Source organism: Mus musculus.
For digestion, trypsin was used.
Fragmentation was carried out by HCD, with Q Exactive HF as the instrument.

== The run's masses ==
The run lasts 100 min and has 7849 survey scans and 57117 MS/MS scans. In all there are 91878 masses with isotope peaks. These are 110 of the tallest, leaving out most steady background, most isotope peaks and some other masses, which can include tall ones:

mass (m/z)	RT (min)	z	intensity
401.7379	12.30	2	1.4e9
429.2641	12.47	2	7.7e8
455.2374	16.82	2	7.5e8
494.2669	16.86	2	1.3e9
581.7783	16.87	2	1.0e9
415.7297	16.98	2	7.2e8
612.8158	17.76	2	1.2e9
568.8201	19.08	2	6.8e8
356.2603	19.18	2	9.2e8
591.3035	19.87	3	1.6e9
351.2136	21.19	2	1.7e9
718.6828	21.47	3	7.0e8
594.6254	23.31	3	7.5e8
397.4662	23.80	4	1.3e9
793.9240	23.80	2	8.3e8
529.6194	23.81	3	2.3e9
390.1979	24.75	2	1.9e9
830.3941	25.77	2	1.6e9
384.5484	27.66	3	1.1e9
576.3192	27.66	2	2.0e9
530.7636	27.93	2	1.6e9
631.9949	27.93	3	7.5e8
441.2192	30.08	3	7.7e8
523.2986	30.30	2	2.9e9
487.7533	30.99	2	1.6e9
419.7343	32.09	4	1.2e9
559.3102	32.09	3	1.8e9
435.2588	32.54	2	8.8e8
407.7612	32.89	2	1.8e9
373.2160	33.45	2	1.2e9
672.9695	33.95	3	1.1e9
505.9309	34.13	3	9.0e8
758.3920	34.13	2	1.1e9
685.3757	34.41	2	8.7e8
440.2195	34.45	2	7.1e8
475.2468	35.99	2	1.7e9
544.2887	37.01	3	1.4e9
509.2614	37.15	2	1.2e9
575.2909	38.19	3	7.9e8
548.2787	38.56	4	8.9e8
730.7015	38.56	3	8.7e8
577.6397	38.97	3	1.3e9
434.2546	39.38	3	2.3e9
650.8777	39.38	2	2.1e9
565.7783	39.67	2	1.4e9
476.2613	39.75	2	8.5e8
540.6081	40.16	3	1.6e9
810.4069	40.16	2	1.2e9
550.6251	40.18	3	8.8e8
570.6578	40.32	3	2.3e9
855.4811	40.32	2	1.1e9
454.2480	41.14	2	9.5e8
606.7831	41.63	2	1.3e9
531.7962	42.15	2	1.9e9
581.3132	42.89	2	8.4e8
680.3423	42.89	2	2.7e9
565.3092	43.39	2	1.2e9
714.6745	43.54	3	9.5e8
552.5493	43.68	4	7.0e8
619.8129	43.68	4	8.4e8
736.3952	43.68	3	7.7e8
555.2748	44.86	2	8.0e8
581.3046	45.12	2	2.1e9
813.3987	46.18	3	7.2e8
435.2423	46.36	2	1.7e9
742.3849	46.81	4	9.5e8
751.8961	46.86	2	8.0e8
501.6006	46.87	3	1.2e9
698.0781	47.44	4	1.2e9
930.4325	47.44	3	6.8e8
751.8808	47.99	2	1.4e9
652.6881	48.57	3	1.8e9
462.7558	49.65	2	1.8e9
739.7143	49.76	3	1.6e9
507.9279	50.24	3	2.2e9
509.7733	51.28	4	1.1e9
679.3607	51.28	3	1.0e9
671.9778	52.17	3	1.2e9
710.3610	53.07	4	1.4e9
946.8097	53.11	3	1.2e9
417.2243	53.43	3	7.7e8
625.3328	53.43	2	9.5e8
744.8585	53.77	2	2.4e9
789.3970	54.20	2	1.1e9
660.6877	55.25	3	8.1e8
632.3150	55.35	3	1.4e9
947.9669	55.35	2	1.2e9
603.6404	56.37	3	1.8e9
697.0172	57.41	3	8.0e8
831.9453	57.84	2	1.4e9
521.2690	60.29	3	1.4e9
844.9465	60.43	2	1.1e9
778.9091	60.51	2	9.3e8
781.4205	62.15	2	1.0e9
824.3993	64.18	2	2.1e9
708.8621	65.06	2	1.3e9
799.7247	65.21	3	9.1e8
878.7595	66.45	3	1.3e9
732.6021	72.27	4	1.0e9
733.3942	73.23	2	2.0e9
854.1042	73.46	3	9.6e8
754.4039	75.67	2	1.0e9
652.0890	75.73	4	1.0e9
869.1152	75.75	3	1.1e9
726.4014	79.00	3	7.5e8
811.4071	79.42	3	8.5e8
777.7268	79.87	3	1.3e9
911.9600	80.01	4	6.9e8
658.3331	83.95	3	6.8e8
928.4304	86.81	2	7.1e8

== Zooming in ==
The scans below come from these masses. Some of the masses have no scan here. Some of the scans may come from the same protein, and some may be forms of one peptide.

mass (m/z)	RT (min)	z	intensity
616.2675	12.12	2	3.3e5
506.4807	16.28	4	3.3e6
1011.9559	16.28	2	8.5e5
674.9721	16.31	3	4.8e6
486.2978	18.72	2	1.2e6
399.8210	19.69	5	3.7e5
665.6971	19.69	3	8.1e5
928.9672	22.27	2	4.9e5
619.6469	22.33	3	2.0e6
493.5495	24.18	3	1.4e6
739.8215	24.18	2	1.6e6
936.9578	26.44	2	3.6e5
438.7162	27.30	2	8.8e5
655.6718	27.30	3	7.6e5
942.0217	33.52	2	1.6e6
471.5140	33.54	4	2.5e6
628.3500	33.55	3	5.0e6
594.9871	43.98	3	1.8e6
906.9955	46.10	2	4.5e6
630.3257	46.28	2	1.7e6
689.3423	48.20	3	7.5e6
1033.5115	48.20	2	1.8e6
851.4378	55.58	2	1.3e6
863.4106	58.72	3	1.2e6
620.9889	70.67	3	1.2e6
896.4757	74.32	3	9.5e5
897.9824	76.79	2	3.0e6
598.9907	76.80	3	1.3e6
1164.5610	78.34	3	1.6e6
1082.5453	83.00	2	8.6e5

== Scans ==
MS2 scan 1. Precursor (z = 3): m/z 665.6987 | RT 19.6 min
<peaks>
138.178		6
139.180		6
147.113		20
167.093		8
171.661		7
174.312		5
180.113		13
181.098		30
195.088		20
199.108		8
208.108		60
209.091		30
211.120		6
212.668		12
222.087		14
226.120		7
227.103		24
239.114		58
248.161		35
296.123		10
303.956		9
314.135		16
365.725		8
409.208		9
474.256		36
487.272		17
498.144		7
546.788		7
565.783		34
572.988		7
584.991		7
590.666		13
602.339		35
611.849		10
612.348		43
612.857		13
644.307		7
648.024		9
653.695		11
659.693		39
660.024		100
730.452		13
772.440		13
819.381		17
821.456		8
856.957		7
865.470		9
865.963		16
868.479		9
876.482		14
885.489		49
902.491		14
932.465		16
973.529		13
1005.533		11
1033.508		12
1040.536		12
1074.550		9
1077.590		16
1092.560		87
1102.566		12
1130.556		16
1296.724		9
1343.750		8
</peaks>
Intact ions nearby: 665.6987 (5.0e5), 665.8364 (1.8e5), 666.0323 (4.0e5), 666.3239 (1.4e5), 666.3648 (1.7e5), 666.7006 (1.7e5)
Peak annotations:
147.113: y1
199.108: int PE-CO
208.108: b2-H2O
209.091: b2-NH3
226.120: b2
227.103: int PE
248.161: y2
296.123: int PES-H2O
314.135: int PES
365.725: y6 2+
474.256: y4
487.272: y9 2+
602.339: y5
659.693: parent-H2O 3+
660.024: parent-NH3 3+
730.452: y6
772.440: y14 2+
865.470: b16-H2O 2+
865.963: b16-NH3 2+
876.482: b8-NH3
885.489: y16 2+
902.491: y8
973.529: y9
1005.533: b9-NH3
1102.566: y10
1343.750: y12
Match: QPPESLKLEAGDKKPETK
Probability: 99%
Source protein: NADH dehydrogenase [ubiquinone] iron-sulfur protein 3, mitochondrial (Ndufs3, Q9DCT2)

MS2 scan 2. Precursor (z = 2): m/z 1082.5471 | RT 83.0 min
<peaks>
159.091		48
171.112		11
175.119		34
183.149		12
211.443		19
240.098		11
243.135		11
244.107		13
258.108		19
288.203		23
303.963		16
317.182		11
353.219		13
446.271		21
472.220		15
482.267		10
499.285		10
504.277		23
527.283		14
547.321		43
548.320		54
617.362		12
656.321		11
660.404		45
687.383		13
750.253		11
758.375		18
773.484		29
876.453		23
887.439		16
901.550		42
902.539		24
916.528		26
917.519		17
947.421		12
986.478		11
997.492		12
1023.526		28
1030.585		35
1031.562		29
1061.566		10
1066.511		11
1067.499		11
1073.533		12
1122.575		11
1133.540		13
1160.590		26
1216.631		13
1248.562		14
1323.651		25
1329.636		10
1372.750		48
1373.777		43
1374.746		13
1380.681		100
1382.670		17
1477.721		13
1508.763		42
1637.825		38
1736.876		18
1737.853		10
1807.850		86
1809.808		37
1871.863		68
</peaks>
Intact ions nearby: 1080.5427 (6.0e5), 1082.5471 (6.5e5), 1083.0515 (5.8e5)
Peak annotations:
159.091: imm(W)
171.112: b2
175.119: y1
288.203: y2
499.285: a5
504.277: y4
527.283: b5
617.362: y5
656.321: b6
916.528: y7
986.478: b9-H2O
997.492: y16 2+
1031.562: y8
1073.533: parent-H2O 2+
1133.540: b10
1160.590: y9
1248.562: b11
1323.651: y10
1380.681: y11
1508.763: y12
1637.825: y13
1736.876: y14
Match: GLEQVEKGYEDWLLSEIR
Probability: 99%
Source protein: Alpha-actinin-3 (Actn3, O88990)

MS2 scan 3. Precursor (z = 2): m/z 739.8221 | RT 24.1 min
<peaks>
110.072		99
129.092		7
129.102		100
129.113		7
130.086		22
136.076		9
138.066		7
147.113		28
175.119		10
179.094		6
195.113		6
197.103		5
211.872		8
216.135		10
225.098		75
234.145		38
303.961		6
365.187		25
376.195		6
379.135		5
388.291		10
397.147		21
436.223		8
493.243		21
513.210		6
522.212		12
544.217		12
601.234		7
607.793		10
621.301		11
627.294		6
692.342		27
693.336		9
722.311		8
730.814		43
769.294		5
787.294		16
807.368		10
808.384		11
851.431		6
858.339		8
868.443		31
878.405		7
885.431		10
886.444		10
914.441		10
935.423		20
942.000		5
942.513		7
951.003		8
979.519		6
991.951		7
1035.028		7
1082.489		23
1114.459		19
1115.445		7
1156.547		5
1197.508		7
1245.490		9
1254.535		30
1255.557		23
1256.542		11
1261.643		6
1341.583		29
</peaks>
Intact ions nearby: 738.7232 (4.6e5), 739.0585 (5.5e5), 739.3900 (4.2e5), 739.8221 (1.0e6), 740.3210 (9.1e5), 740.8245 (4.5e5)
Peak annotations:
110.072: imm(H)
129.102: y1-H2O
130.086: y1-NH3
147.113: y1
197.103: a2
216.135: y2-H2O
225.098: b2
234.145: y2
365.187: y3
379.135: b4-H2O
397.147: b4
436.223: y4
493.243: y5
513.210: b11-H2O 2+
522.212: b11 2+
544.217: b5
601.234: b6
621.301: y6
692.342: y7
730.814: parent-H2O 2+
769.294: b8-H2O
787.294: b8
807.368: y8
858.339: b9
878.405: y9
935.423: y10
1082.489: y11
1114.459: b12
1197.508: y12
1245.490: b13
1254.535: y13
1341.583: y14
Match: HSGDFGADAQGAMSK
Probability: 99%
Source protein: Myoglobin (Mb, P04247)

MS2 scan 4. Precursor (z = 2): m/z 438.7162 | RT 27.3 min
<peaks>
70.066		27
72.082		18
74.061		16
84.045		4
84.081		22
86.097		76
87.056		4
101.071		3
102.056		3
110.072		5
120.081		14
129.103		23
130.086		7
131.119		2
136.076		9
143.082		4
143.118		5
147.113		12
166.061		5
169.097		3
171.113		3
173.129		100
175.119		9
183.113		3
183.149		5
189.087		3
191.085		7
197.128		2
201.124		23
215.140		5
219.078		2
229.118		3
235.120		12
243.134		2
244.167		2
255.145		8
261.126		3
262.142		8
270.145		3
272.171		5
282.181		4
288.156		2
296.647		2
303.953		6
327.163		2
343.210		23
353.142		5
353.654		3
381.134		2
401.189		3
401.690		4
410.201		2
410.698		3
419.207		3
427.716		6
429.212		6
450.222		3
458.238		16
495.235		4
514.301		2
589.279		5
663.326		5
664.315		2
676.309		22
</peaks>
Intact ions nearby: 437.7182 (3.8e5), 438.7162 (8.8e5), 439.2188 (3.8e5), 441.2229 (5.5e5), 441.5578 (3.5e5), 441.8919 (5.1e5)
Peak annotations:
70.066: imm(P)
86.097: imm(L/I)
169.097: int AP
173.129: a2
175.119: y1
183.113: b2-H2O
191.085: int SM-CO
201.124: b2
219.078: int SM
255.145: y2-NH3
270.145: b3-H2O
272.171: y2
288.156: b3
343.210: y3
401.189: b4-H2O
458.238: y4
589.279: y5
676.309: y6
Match: SLSMDAPR
Probability: 99%
Source protein: Gamma-sarcoglycan (Sgcg, P82348)

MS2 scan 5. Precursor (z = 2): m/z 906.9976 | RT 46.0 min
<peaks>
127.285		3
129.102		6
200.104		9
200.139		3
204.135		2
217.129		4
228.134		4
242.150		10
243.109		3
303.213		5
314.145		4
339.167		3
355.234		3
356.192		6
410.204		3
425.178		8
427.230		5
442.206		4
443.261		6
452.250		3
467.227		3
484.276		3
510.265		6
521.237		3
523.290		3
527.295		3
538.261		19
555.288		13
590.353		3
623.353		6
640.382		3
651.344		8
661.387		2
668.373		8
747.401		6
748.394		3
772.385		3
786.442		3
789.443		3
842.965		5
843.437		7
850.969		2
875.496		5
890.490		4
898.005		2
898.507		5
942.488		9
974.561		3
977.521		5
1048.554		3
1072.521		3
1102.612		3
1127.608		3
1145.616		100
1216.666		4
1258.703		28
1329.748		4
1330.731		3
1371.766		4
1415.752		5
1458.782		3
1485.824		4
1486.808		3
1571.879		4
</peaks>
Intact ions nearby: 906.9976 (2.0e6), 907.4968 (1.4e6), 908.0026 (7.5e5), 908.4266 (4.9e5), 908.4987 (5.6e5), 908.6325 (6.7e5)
Peak annotations:
129.102: y1-H2O
242.150: b3
651.344: y11-NH3 2+
842.965: y15 2+
898.005: parent-H2O 2+
898.507: parent-H2O 2+ 13C
1415.752: y12
Match: AGLVGPELHEKLLSAEK with a sodium ion in place of a proton (+21.982 Da) (unlocalised)
Probability: 35%
Source protein: Plectin (Plec, Q9QXS1), if the peptide is right

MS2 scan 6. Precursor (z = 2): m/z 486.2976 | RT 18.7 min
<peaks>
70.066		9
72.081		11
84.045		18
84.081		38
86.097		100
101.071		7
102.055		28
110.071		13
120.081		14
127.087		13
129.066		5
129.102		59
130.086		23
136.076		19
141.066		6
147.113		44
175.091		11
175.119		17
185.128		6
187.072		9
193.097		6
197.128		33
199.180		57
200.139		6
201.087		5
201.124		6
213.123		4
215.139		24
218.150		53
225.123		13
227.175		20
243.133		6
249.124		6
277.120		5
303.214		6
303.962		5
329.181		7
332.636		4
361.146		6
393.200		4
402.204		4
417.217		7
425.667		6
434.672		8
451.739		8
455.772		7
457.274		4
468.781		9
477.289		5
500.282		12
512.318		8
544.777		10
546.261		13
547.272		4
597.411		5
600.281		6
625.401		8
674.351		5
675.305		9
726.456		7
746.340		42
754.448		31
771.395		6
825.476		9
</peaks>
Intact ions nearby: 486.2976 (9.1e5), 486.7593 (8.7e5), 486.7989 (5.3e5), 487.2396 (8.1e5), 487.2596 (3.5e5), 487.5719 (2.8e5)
Peak annotations:
70.066: imm(P)
72.081: imm(V)
84.045: imm(E-H2O)
84.081: imm(K-NH3)
102.055: a1
129.102: y1-H2O
130.086: y1-NH3
147.113: y1
200.139: y2-H2O
201.124: y2-NH3
218.150: y2
329.181: b3
457.274: b4
477.289: parent-H2O 2+
625.401: y6-H2O
754.448: b7
825.476: b8
Match: EKAKTPVAK
Probability: 65%
Source protein: Dynein axonemal intermediate chain 1 (Dnai1, Q8C0M8), if the peptide is right
Likely interfering peptide: LLAEENQR, 2+, precursor 486.76. Ions: y1 175.119, b2 227.175, y3 417.217, y4 546.261, y5 675.305, y6 746.340

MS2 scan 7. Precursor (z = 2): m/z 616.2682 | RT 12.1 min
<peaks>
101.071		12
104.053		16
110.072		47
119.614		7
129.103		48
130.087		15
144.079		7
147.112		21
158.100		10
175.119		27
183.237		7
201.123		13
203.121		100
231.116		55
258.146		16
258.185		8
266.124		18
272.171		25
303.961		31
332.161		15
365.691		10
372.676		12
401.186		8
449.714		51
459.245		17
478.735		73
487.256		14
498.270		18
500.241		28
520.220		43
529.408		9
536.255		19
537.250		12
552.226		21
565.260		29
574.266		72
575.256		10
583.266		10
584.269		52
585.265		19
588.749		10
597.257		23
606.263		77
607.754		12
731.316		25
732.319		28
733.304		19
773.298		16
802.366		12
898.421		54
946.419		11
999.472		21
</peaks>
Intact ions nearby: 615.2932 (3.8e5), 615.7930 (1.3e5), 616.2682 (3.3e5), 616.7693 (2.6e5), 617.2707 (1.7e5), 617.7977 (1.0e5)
Peak annotations:
110.072: imm(H)
175.119: y1
365.691: y5 2+
459.245: y3
478.735: y7 2+
536.255: y8 2+
574.266: y4
607.754: parent-NH3 2+
773.298: b6
Match: C[Carbamidomethyl]DPERDHFR
Probability: 98%
Source protein: Protein unc-45 homolog B (Unc45b, Q8CGY6)

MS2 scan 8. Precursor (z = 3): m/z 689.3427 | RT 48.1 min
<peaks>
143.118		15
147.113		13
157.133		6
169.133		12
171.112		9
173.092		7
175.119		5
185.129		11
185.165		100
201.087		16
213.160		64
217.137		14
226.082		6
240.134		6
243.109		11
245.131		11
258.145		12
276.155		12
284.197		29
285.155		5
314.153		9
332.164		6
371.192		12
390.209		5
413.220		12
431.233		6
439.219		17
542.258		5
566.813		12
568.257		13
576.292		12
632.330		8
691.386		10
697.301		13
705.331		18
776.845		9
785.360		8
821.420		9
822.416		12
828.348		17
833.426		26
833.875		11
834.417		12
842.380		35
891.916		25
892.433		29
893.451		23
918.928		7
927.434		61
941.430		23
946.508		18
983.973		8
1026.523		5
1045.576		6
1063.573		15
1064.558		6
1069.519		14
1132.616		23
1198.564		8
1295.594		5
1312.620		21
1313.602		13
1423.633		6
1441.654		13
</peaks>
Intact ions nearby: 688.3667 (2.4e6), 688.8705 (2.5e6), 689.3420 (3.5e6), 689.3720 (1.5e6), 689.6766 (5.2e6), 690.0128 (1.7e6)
Peak annotations:
143.118: int AV-CO
147.113: y1
157.133: int LA-CO
171.112: int AV
185.129: int LA
185.165: a2
213.160: b2
243.109: int NQ
258.145: y2-H2O
276.155: y2
284.197: b3
285.155: int AVN
439.219: y3
568.257: y4
697.301: y5
776.845: y12-NH3 2+
785.360: y12 2+
828.348: y6
833.875: y13-NH3 2+
842.380: y13 2+
891.916: y14 2+
918.928: y15-NH3 2+
927.434: y15 2+
941.430: y7
983.973: y16 2+
1069.519: y8
1198.564: y9
1295.594: y10-NH3
1312.620: y10
1423.633: y11-H2O
1441.654: y11
Match: VLAVNQENEKLMEEYEK
Probability: 99%
Source protein: Alpha-actinin-3 (Actn3, O88990)
Likely interfering peptide: IMSVIKEWGTGR, 2+, precursor 688.87. Ions: y1 175.119, b2 245.131, b3 332.164, y4 390.209, b4 431.233, y5 576.292, y6 705.331, y7 833.426, y8 946.508, y9 1045.576, y10 1132.616

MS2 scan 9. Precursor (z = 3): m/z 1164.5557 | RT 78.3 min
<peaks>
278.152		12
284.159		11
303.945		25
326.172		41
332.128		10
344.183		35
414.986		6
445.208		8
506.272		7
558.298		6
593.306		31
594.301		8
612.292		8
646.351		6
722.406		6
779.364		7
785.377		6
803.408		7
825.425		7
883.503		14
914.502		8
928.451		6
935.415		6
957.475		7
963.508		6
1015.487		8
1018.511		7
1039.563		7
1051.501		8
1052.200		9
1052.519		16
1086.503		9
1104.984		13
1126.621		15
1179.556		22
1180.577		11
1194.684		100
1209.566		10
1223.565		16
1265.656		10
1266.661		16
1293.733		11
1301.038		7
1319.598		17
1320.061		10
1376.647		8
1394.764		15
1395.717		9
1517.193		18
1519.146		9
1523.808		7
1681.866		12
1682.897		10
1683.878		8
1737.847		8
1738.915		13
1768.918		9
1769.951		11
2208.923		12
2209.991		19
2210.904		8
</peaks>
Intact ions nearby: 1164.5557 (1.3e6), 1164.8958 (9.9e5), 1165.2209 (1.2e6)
Peak annotations:
284.159: int PSV
326.172: b3-H2O
344.183: b3
506.272: y4
593.306: y5
722.406: b7-H2O
779.364: y7
957.475: b18-H2O 2+
1039.563: b10
1104.984: y19 2+
1209.566: y11
1517.193: y27 2+
Match: LTEIPSVLGEELPAC[Carbamidomethyl]GQHYWETTVADSPAYR via the M+2 peak
Probability: 90%
Source protein: Cardiomyopathy-associated protein 5 (Cmya5, Q70KF4)

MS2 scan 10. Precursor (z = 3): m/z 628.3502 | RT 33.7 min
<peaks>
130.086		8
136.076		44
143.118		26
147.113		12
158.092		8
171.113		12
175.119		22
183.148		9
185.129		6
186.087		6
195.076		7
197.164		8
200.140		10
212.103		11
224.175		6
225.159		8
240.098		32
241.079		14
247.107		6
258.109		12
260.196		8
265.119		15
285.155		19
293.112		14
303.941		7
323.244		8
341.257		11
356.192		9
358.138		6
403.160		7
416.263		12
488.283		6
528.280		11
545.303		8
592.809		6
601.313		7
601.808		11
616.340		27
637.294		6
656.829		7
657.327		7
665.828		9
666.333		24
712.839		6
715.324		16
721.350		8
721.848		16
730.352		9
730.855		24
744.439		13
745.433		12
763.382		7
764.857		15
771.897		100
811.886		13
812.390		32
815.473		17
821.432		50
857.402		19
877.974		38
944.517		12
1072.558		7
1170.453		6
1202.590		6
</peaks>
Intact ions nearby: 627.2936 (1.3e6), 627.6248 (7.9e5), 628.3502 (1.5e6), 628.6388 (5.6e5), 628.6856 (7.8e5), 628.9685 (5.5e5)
Peak annotations:
158.092: y1-NH3
175.119: y1
224.175: b2-H2O
225.159: b2-NH3
323.244: b3-H2O
341.257: b3
488.283: y4
601.808: y10 2+
763.382: y13-NH3 2+
771.897: y13 2+
821.432: y14 2+
877.974: y15 2+
Match: KLVPSRDQTLQEELAR
Probability: 90%
Source protein: Alpha-actinin-3 (Actn3, O88990)
Likely interfering peptide: EQYEEEQEAKAELQR, 3+, precursor 627.29. Ions: b2 258.109, y3 416.263, y4 545.303, y5 616.340, y6 744.439, y7 815.473, y8 944.517

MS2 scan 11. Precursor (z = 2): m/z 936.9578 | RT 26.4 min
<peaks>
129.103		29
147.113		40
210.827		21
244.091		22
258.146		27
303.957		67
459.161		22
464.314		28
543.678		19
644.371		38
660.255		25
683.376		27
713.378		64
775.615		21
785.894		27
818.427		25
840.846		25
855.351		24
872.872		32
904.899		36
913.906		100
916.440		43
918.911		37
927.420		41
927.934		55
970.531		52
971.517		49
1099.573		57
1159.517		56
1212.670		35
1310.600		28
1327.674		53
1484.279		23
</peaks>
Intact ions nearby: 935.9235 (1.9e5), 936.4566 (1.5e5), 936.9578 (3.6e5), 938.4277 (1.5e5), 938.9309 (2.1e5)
Peak annotations:
129.103: y1-H2O
147.113: y1
258.146: y2-H2O
660.255: b6
713.378: y7
785.894: y14 2+
927.934: parent-NH3 2+
970.531: y9
1099.573: y10
1159.517: b10
1212.670: y11
1327.674: y12
Match: VSDNEDLETRPGPSVEK via the M+1 peak
Probability: 90%
Source protein: Cardiomyopathy-associated protein 5 (Cmya5, Q70KF4)

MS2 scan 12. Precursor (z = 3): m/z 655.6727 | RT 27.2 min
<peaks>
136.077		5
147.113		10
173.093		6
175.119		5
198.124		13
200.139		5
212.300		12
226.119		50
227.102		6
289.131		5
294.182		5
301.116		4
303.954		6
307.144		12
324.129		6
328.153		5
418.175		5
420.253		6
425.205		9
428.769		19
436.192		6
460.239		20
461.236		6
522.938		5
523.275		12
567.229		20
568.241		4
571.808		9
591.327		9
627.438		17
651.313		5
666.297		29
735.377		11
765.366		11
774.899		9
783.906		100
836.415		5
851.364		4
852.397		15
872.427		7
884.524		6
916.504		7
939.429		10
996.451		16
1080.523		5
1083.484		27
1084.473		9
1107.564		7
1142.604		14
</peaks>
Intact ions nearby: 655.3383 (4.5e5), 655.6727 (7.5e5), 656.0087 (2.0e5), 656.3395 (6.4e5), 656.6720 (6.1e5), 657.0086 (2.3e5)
Peak annotations:
147.113: y1
173.093: b2
328.153: int PET
425.205: int PPET
460.239: y4
523.275: y9 2+
571.808: y10 2+
735.377: y13 2+
774.899: y14-H2O 2+
783.906: y14 2+
836.415: b16-NH3 2+
916.504: y8
1142.604: y10
Match: ATPQPPETPEVTQKPSEK via the M+1 peak
Probability: 90%
Source protein: Cardiomyopathy-associated protein 5 (Cmya5, Q70KF4)

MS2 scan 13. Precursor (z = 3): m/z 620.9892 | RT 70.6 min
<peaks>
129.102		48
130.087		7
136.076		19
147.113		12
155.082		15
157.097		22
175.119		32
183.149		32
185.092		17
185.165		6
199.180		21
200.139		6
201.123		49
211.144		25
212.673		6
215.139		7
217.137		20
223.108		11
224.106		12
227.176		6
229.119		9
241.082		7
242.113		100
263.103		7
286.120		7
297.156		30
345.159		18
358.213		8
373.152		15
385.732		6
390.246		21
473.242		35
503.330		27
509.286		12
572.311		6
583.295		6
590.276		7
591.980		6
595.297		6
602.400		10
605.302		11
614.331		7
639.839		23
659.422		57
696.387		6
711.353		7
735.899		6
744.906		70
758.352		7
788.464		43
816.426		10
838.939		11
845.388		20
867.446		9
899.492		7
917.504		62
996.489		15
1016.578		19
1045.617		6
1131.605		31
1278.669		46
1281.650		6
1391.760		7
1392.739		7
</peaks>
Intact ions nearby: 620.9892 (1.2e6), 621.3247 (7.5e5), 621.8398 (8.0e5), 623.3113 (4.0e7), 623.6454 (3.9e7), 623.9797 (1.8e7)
Peak annotations:
155.082: int PG
157.097: a2
175.119: y1
183.149: int PL-CO
185.092: b2
201.123: int LS
211.144: int PL
224.106: b3-H2O
229.119: int VE
242.113: b3
263.103: int FD
286.120: int PGM
345.159: a4
358.213: int PLF
373.152: b4
385.732: y7-H2O 2+
390.246: y3
473.242: int PLFD
503.330: y4
572.311: int PLFDV
583.295: b6
591.980: y16 3+
602.400: y5
639.839: y11 2+
659.422: y6
696.387: y12 2+
735.899: y13-H2O 2+
744.906: y13 2+
788.464: y7
838.939: y15 2+
845.388: b8
899.492: y8-H2O
917.504: y8
1016.578: y9
1131.605: y10
1278.669: y11
1391.760: y12
Match: SPGMPLFDVEEGVLSKR
Probability: 99%
Source protein: Cardiomyopathy-associated protein 5 (Cmya5, Q70KF4)

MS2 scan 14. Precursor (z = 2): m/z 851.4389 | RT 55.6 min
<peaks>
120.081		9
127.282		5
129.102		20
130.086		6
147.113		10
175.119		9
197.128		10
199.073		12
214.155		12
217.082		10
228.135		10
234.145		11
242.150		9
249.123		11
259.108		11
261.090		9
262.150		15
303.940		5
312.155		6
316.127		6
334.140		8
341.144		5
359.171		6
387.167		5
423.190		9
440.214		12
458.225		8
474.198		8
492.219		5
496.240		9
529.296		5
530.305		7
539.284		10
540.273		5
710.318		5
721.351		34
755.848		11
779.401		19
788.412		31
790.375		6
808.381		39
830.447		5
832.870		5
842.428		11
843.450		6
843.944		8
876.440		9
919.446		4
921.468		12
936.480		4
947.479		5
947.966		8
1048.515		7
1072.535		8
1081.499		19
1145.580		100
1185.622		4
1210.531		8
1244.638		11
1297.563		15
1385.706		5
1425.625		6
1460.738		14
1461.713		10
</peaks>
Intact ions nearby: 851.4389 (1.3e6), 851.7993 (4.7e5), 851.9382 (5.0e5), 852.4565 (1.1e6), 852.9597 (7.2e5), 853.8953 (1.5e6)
Peak annotations:
175.119: y1
214.155: a2
242.150: b2
262.150: y2
312.155: b3-NH3
359.171: y3-H2O
440.214: b4-H2O
458.225: b4
539.284: b5-H2O
540.273: b5-NH3
842.428: parent-H2O 2+
876.440: y8
947.479: y9
1048.515: y10
1145.580: y11
1244.638: y12
1460.738: y14
Match: QLSEVPTAGSELIDSR
Probability: 99%
Source protein: Cardiomyopathy-associated protein 5 (Cmya5, Q70KF4)
Likely interfering peptide: EFGASEC[Carbamidomethyl]ISPQDFSK, 2+, precursor 851.38. Ions: y1 147.113, y2 234.145, b3 334.140, y4 496.240, y6 721.351, y7 808.381, y8 921.468, y9 1081.499, y13 1425.625

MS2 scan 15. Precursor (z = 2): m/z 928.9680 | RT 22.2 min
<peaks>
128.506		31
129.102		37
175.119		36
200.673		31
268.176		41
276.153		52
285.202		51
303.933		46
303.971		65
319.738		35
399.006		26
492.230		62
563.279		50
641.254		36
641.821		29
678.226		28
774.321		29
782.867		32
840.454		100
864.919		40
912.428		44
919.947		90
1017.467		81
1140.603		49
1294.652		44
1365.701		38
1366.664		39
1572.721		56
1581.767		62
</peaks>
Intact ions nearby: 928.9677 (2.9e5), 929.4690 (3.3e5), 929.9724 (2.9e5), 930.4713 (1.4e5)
Peak annotations:
129.102: y1-H2O
268.176: b2-NH3
276.153: y2
285.202: b2
492.230: y4
782.867: b14-NH3 2+
840.454: b7
864.919: y15 2+
919.947: parent-H2O 2+
1017.467: y9
1294.652: b11
1365.701: b12
1572.721: y14
1581.767: b14
Match: KRPEVTEPEEVASEEK
Probability: 90%
Source protein: Monocarboxylate transporter 4 (Slc16a3, P57787)

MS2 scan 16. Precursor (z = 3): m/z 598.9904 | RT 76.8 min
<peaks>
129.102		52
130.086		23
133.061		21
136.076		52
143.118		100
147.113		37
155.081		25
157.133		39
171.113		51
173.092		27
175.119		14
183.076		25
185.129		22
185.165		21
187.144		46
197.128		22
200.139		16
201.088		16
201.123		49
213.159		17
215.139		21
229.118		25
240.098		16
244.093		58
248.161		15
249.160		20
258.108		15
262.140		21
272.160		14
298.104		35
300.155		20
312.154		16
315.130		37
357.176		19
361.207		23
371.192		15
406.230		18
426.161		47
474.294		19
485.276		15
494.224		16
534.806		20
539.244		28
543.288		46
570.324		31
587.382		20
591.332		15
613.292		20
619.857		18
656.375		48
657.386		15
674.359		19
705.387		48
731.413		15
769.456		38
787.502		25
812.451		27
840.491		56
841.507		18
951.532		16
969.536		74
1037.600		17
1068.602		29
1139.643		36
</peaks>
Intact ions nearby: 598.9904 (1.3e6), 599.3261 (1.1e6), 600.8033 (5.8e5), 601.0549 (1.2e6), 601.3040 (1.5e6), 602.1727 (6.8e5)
Peak annotations:
129.102: y1-H2O
130.086: y1-NH3
147.113: y1
173.092: a2
183.076: b2-H2O
201.088: b2
248.161: y2
298.104: b3-H2O
300.155: int AVE
315.130: int ADQ
357.176: int DQL
371.192: int AVEA
406.230: y4
426.161: b4-H2O
485.276: y9 2+
534.806: y10 2+
539.244: b5-H2O
543.288: y5
570.324: y11 2+
619.857: y12 2+
656.375: y6
769.456: y7
840.491: y8
951.532: y9-H2O
969.536: y9
1068.602: y10
1139.643: y11
Match: EADQLVAVEALIHASTK
Probability: 99%
Source protein: Protein unc-45 homolog B (Unc45b, Q8CGY6)

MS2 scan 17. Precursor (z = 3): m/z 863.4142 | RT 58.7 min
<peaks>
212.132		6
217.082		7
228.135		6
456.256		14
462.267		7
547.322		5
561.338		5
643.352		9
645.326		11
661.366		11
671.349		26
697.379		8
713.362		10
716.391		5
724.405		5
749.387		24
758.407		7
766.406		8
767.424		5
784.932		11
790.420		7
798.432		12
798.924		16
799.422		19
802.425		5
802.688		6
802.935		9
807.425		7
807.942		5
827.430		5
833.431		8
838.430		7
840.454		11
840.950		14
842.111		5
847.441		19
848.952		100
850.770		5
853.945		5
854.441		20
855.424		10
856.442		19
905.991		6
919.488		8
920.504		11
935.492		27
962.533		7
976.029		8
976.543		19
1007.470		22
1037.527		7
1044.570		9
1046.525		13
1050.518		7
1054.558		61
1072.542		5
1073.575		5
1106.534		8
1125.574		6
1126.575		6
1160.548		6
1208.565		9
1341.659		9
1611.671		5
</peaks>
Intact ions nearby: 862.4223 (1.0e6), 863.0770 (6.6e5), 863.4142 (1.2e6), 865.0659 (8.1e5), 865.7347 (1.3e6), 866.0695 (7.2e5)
Peak annotations:
547.322: y5
643.352: y6-H2O
661.366: y6
847.441: y7
1007.470: y8
1106.534: y9
1208.565: y21 2+
1611.671: y13
Match: TAPSTAVIHVEDC[Carbamidomethyl]TVC[Carbamidomethyl]WNTATVR
Probability: 90%
Source protein: a variant or close relative of Cardiomyopathy-associated protein 5 (Cmya5, Q70KF4)

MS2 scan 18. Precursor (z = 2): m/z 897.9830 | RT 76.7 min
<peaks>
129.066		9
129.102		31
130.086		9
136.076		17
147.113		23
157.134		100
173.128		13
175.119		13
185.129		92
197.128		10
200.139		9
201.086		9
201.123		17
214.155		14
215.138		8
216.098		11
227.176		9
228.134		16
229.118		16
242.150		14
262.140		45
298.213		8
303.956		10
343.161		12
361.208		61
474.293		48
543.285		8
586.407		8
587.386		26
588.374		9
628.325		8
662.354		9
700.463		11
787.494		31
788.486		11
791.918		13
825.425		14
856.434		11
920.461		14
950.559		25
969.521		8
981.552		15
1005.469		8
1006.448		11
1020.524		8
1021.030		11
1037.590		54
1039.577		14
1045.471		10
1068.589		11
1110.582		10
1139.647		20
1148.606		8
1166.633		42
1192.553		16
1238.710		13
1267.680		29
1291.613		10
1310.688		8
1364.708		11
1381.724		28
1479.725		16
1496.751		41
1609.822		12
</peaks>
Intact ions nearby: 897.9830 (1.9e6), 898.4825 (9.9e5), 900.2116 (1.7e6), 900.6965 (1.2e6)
Peak annotations:
129.102: y1-H2O
130.086: y1-NH3
136.076: imm(Y)
147.113: y1
157.134: a2
173.128: int SL-CO
185.129: b2
201.123: int SL
216.098: int NT
227.176: int II
229.118: int ID
262.140: y2
298.213: b3
343.161: int IDN
361.208: y3
474.293: y4
700.463: y6
787.494: y7
950.559: y8
1037.590: y9
1166.633: y10
1267.680: y11
1364.708: y12-NH3
1381.724: y12
1479.725: y13-NH3
1496.751: y13
1609.822: y14
Match: AIIDNTESYSLLIVDK via the M+1 peak
Probability: 90%
Source protein: Titin (Ttn, A2ASS6)

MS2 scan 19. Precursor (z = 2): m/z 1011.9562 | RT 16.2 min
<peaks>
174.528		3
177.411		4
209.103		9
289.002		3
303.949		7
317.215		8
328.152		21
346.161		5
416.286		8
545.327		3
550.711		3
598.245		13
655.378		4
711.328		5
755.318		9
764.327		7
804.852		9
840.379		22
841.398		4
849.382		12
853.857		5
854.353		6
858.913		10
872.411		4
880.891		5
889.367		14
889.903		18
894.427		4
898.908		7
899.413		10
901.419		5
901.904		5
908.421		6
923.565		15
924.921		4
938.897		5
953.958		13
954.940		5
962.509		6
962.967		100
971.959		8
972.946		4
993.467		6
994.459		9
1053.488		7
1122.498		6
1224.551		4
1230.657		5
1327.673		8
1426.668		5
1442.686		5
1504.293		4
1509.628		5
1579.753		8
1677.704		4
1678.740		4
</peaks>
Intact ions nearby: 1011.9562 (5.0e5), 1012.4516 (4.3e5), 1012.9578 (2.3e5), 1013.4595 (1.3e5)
Peak annotations:
209.103: b2
317.215: y3
328.152: b3-H2O
346.161: b3
416.286: y4
545.327: y5
598.245: b5
711.328: b6
755.318: b13-H3PO4 2+
804.852: b14-H3PO4 2+
840.379: b15-H3PO4 2+
853.857: b14 2+
854.353: b14 2+ 13C
858.913: y15-H3PO4 2+
889.367: b15 2+
889.903: b16-H3PO4 2+
894.427: y16-H3PO4 2+
898.908: y15-H2O 2+
899.413: y15-H2O 2+ 13C
938.897: b16 2+
962.967: parent-H3PO4 2+
1053.488: b9
1122.498: b10-H3PO4
1327.673: y12-H3PO4
1442.686: y13-H3PO4
1509.628: b13-H3PO4
1579.753: y14-H3PO4
Match: HAHHDLGRES[Phospho]EEEVAVK
Probability: 95%
Source protein: Histidine rich calcium binding protein (Hrc, G5E8J6)

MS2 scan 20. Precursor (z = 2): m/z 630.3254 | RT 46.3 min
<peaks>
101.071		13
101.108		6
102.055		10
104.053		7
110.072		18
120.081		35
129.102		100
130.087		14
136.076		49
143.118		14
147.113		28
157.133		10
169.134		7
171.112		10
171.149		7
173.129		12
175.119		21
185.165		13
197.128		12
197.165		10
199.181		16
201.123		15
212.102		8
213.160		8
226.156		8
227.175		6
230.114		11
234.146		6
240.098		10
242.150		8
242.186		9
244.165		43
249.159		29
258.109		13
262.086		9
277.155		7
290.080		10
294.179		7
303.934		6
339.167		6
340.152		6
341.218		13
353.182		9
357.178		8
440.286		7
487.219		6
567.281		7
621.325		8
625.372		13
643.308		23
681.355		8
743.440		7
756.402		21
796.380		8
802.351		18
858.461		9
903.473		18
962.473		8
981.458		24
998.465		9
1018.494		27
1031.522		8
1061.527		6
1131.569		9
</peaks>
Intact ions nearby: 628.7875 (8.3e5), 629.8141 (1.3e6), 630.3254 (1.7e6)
Peak annotations:
101.071: a1
101.108: imm(K)
102.055: imm(E)
104.053: imm(M)
120.081: imm(F)
129.102: y1-H2O
130.087: y1-NH3
147.113: y1
226.156: y2-H2O
230.114: a2
240.098: b2-H2O
244.165: y2
258.109: b2
294.179: int PVP
339.167: b3-H2O
340.152: b3-NH3
357.178: b3
440.286: y4
487.219: b4-NH3
621.325: parent-H2O 2+
625.372: y6
756.402: y7
802.351: b7-H2O
903.473: y8
998.465: b9-H2O
1131.569: y10
Match: QEVFMANPVPK
Probability: 99%
Source protein: Dehydrogenase/reductase SDR family member 7C (Dhrs7c, Q8CHS7)

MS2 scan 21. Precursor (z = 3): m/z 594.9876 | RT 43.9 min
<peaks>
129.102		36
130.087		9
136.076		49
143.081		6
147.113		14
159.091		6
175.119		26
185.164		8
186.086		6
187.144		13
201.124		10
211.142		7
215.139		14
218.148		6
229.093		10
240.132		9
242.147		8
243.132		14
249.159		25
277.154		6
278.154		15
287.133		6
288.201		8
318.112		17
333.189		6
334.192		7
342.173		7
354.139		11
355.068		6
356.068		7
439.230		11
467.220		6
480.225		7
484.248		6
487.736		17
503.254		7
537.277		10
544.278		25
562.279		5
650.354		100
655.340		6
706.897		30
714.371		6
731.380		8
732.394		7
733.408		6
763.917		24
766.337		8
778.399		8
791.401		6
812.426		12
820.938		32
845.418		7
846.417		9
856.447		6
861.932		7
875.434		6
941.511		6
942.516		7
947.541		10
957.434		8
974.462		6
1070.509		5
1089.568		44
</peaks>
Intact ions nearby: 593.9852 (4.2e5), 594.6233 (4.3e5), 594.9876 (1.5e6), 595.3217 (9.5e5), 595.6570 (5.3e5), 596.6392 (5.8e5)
Peak annotations:
143.081: b2
175.119: y1
186.086: int AN
229.093: int NN
287.133: y2-NH3
354.139: b4-NH3
467.220: b5-NH3
484.248: b5
487.736: y9 2+
503.254: y5
544.278: y10 2+
650.354: y12 2+
706.897: y13 2+
763.917: y14 2+
812.426: y15-NH3 2+
820.938: y15 2+
856.447: y16 2+
957.434: y9-NH3
974.462: y9
1070.509: y10-NH3
Match: AANNLIVLGREEAGAER
Probability: 99%
Source protein: Protein unc-45 homolog B (Unc45b, Q8CGY6)

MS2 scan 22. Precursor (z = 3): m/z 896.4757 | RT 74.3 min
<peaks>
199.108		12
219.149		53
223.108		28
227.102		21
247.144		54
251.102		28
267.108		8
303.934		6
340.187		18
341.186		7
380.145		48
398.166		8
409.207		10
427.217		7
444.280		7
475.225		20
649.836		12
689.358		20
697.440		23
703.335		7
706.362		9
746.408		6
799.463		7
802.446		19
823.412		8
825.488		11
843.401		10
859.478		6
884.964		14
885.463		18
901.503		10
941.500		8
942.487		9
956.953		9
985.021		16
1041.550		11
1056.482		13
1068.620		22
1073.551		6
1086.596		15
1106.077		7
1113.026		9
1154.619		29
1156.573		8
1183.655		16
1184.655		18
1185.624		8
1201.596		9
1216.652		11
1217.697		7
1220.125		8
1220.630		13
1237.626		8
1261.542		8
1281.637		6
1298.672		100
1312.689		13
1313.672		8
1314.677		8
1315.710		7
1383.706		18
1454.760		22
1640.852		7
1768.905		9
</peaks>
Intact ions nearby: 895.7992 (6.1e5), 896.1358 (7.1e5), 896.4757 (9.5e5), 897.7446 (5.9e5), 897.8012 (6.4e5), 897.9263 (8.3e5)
Peak annotations:
219.149: a2
247.144: b2
340.187: int PEL
427.217: int PELS
444.280: y4
697.440: y6
825.488: y7
884.964: y18 2+
885.463: y18 2+ 13C
941.500: y19 2+
985.021: y20 2+
1041.550: y21 2+
1068.620: y10
1106.077: y22 2+
1154.619: y23 2+
1183.655: y11
1184.655: y11 13C
1220.125: y24 2+
1220.630: y24 2+ 13C
1312.689: y12
1383.706: y13
1454.760: y14
1640.852: y16
1768.905: y18
Match: FVMPELSLGASVAAEDGSVQPRPLSK via the M+2 peak
Probability: 99%
Source protein: a variant or close relative of Cardiomyopathy-associated protein 5 (Cmya5, Q70KF4)

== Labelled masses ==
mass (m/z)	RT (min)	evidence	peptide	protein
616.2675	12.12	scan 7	C[Carbamidomethyl]DPERDHFR	Unc45b
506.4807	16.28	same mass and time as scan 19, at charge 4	HAHHDLGRES[Phospho]EEEVAVK	Hrc
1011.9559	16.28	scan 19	HAHHDLGRES[Phospho]EEEVAVK	Hrc
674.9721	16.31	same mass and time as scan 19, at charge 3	HAHHDLGRES[Phospho]EEEVAVK	Hrc
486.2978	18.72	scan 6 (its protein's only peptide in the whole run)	EKAKTPVAK (uncertain)	Dnai1, if the peptide is right (rests on one peptide)
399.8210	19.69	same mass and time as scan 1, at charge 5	QPPESLKLEAGDKKPETK	Ndufs3
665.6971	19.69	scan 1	QPPESLKLEAGDKKPETK	Ndufs3
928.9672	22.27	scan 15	KRPEVTEPEEVASEEK	Slc16a3
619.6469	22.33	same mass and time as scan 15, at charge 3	KRPEVTEPEEVASEEK	Slc16a3
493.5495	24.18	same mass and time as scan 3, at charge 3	HSGDFGADAQGAMSK	Mb
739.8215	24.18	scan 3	HSGDFGADAQGAMSK	Mb
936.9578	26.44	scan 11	VSDNEDLETRPGPSVEK via the M+1 peak	Cmya5
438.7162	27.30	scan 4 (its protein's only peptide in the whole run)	SLSMDAPR	Sgcg (rests on one peptide)
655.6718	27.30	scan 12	ATPQPPETPEVTQKPSEK via the M+1 peak	Cmya5
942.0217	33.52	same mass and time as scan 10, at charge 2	KLVPSRDQTLQEELAR	Actn3
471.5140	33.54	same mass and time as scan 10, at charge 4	KLVPSRDQTLQEELAR	Actn3
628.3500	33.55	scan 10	KLVPSRDQTLQEELAR	Actn3
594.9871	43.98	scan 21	AANNLIVLGREEAGAER	Unc45b
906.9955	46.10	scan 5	AGLVGPELHEKLLSAEK plus a sodium ion in place of a proton (+21.982 Da), site not determined (only a guess)	Plec, if the peptide is right
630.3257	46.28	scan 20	QEVFMANPVPK	Dhrs7c
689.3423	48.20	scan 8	VLAVNQENEKLMEEYEK	Actn3
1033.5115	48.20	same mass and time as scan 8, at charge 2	VLAVNQENEKLMEEYEK	Actn3
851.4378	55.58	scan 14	QLSEVPTAGSELIDSR	Cmya5
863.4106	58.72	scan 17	TAPSTAVIHVEDC[Carbamidomethyl]TVC[Carbamidomethyl]WNTATVR	a variant or close relative of Cmya5
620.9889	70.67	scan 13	SPGMPLFDVEEGVLSKR	Cmya5
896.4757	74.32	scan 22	FVMPELSLGASVAAEDGSVQPRPLSK via the M+2 peak	a variant or close relative of Cmya5
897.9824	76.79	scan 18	AIIDNTESYSLLIVDK via the M+1 peak	Ttn
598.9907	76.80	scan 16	EADQLVAVEALIHASTK	Unc45b
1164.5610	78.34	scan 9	LTEIPSVLGEELPAC[Carbamidomethyl]GQHYWETTVADSPAYR via the M+2 peak	Cmya5
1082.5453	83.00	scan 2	GLEQVEKGYEDWLLSEIR	Actn3

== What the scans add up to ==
- Scans 2, 8 and 10: 3 peptides of Alpha-actinin-3 (Actn3, O88990). These scans cover residues 278-294, 383-400 and 622-637 of its 900 residues.
- Scans 7, 16 and 21: 3 peptides of Protein unc-45 homolog B (Unc45b, Q8CGY6). These scans cover residues 158-174, 368-376 and 435-451 of its 931 residues.
- Scans 9, 11, 12, 13, 14, 17 and 22: 7 peptides of Cardiomyopathy-associated protein 5 (Cmya5, Q70KF4) or of its close relatives.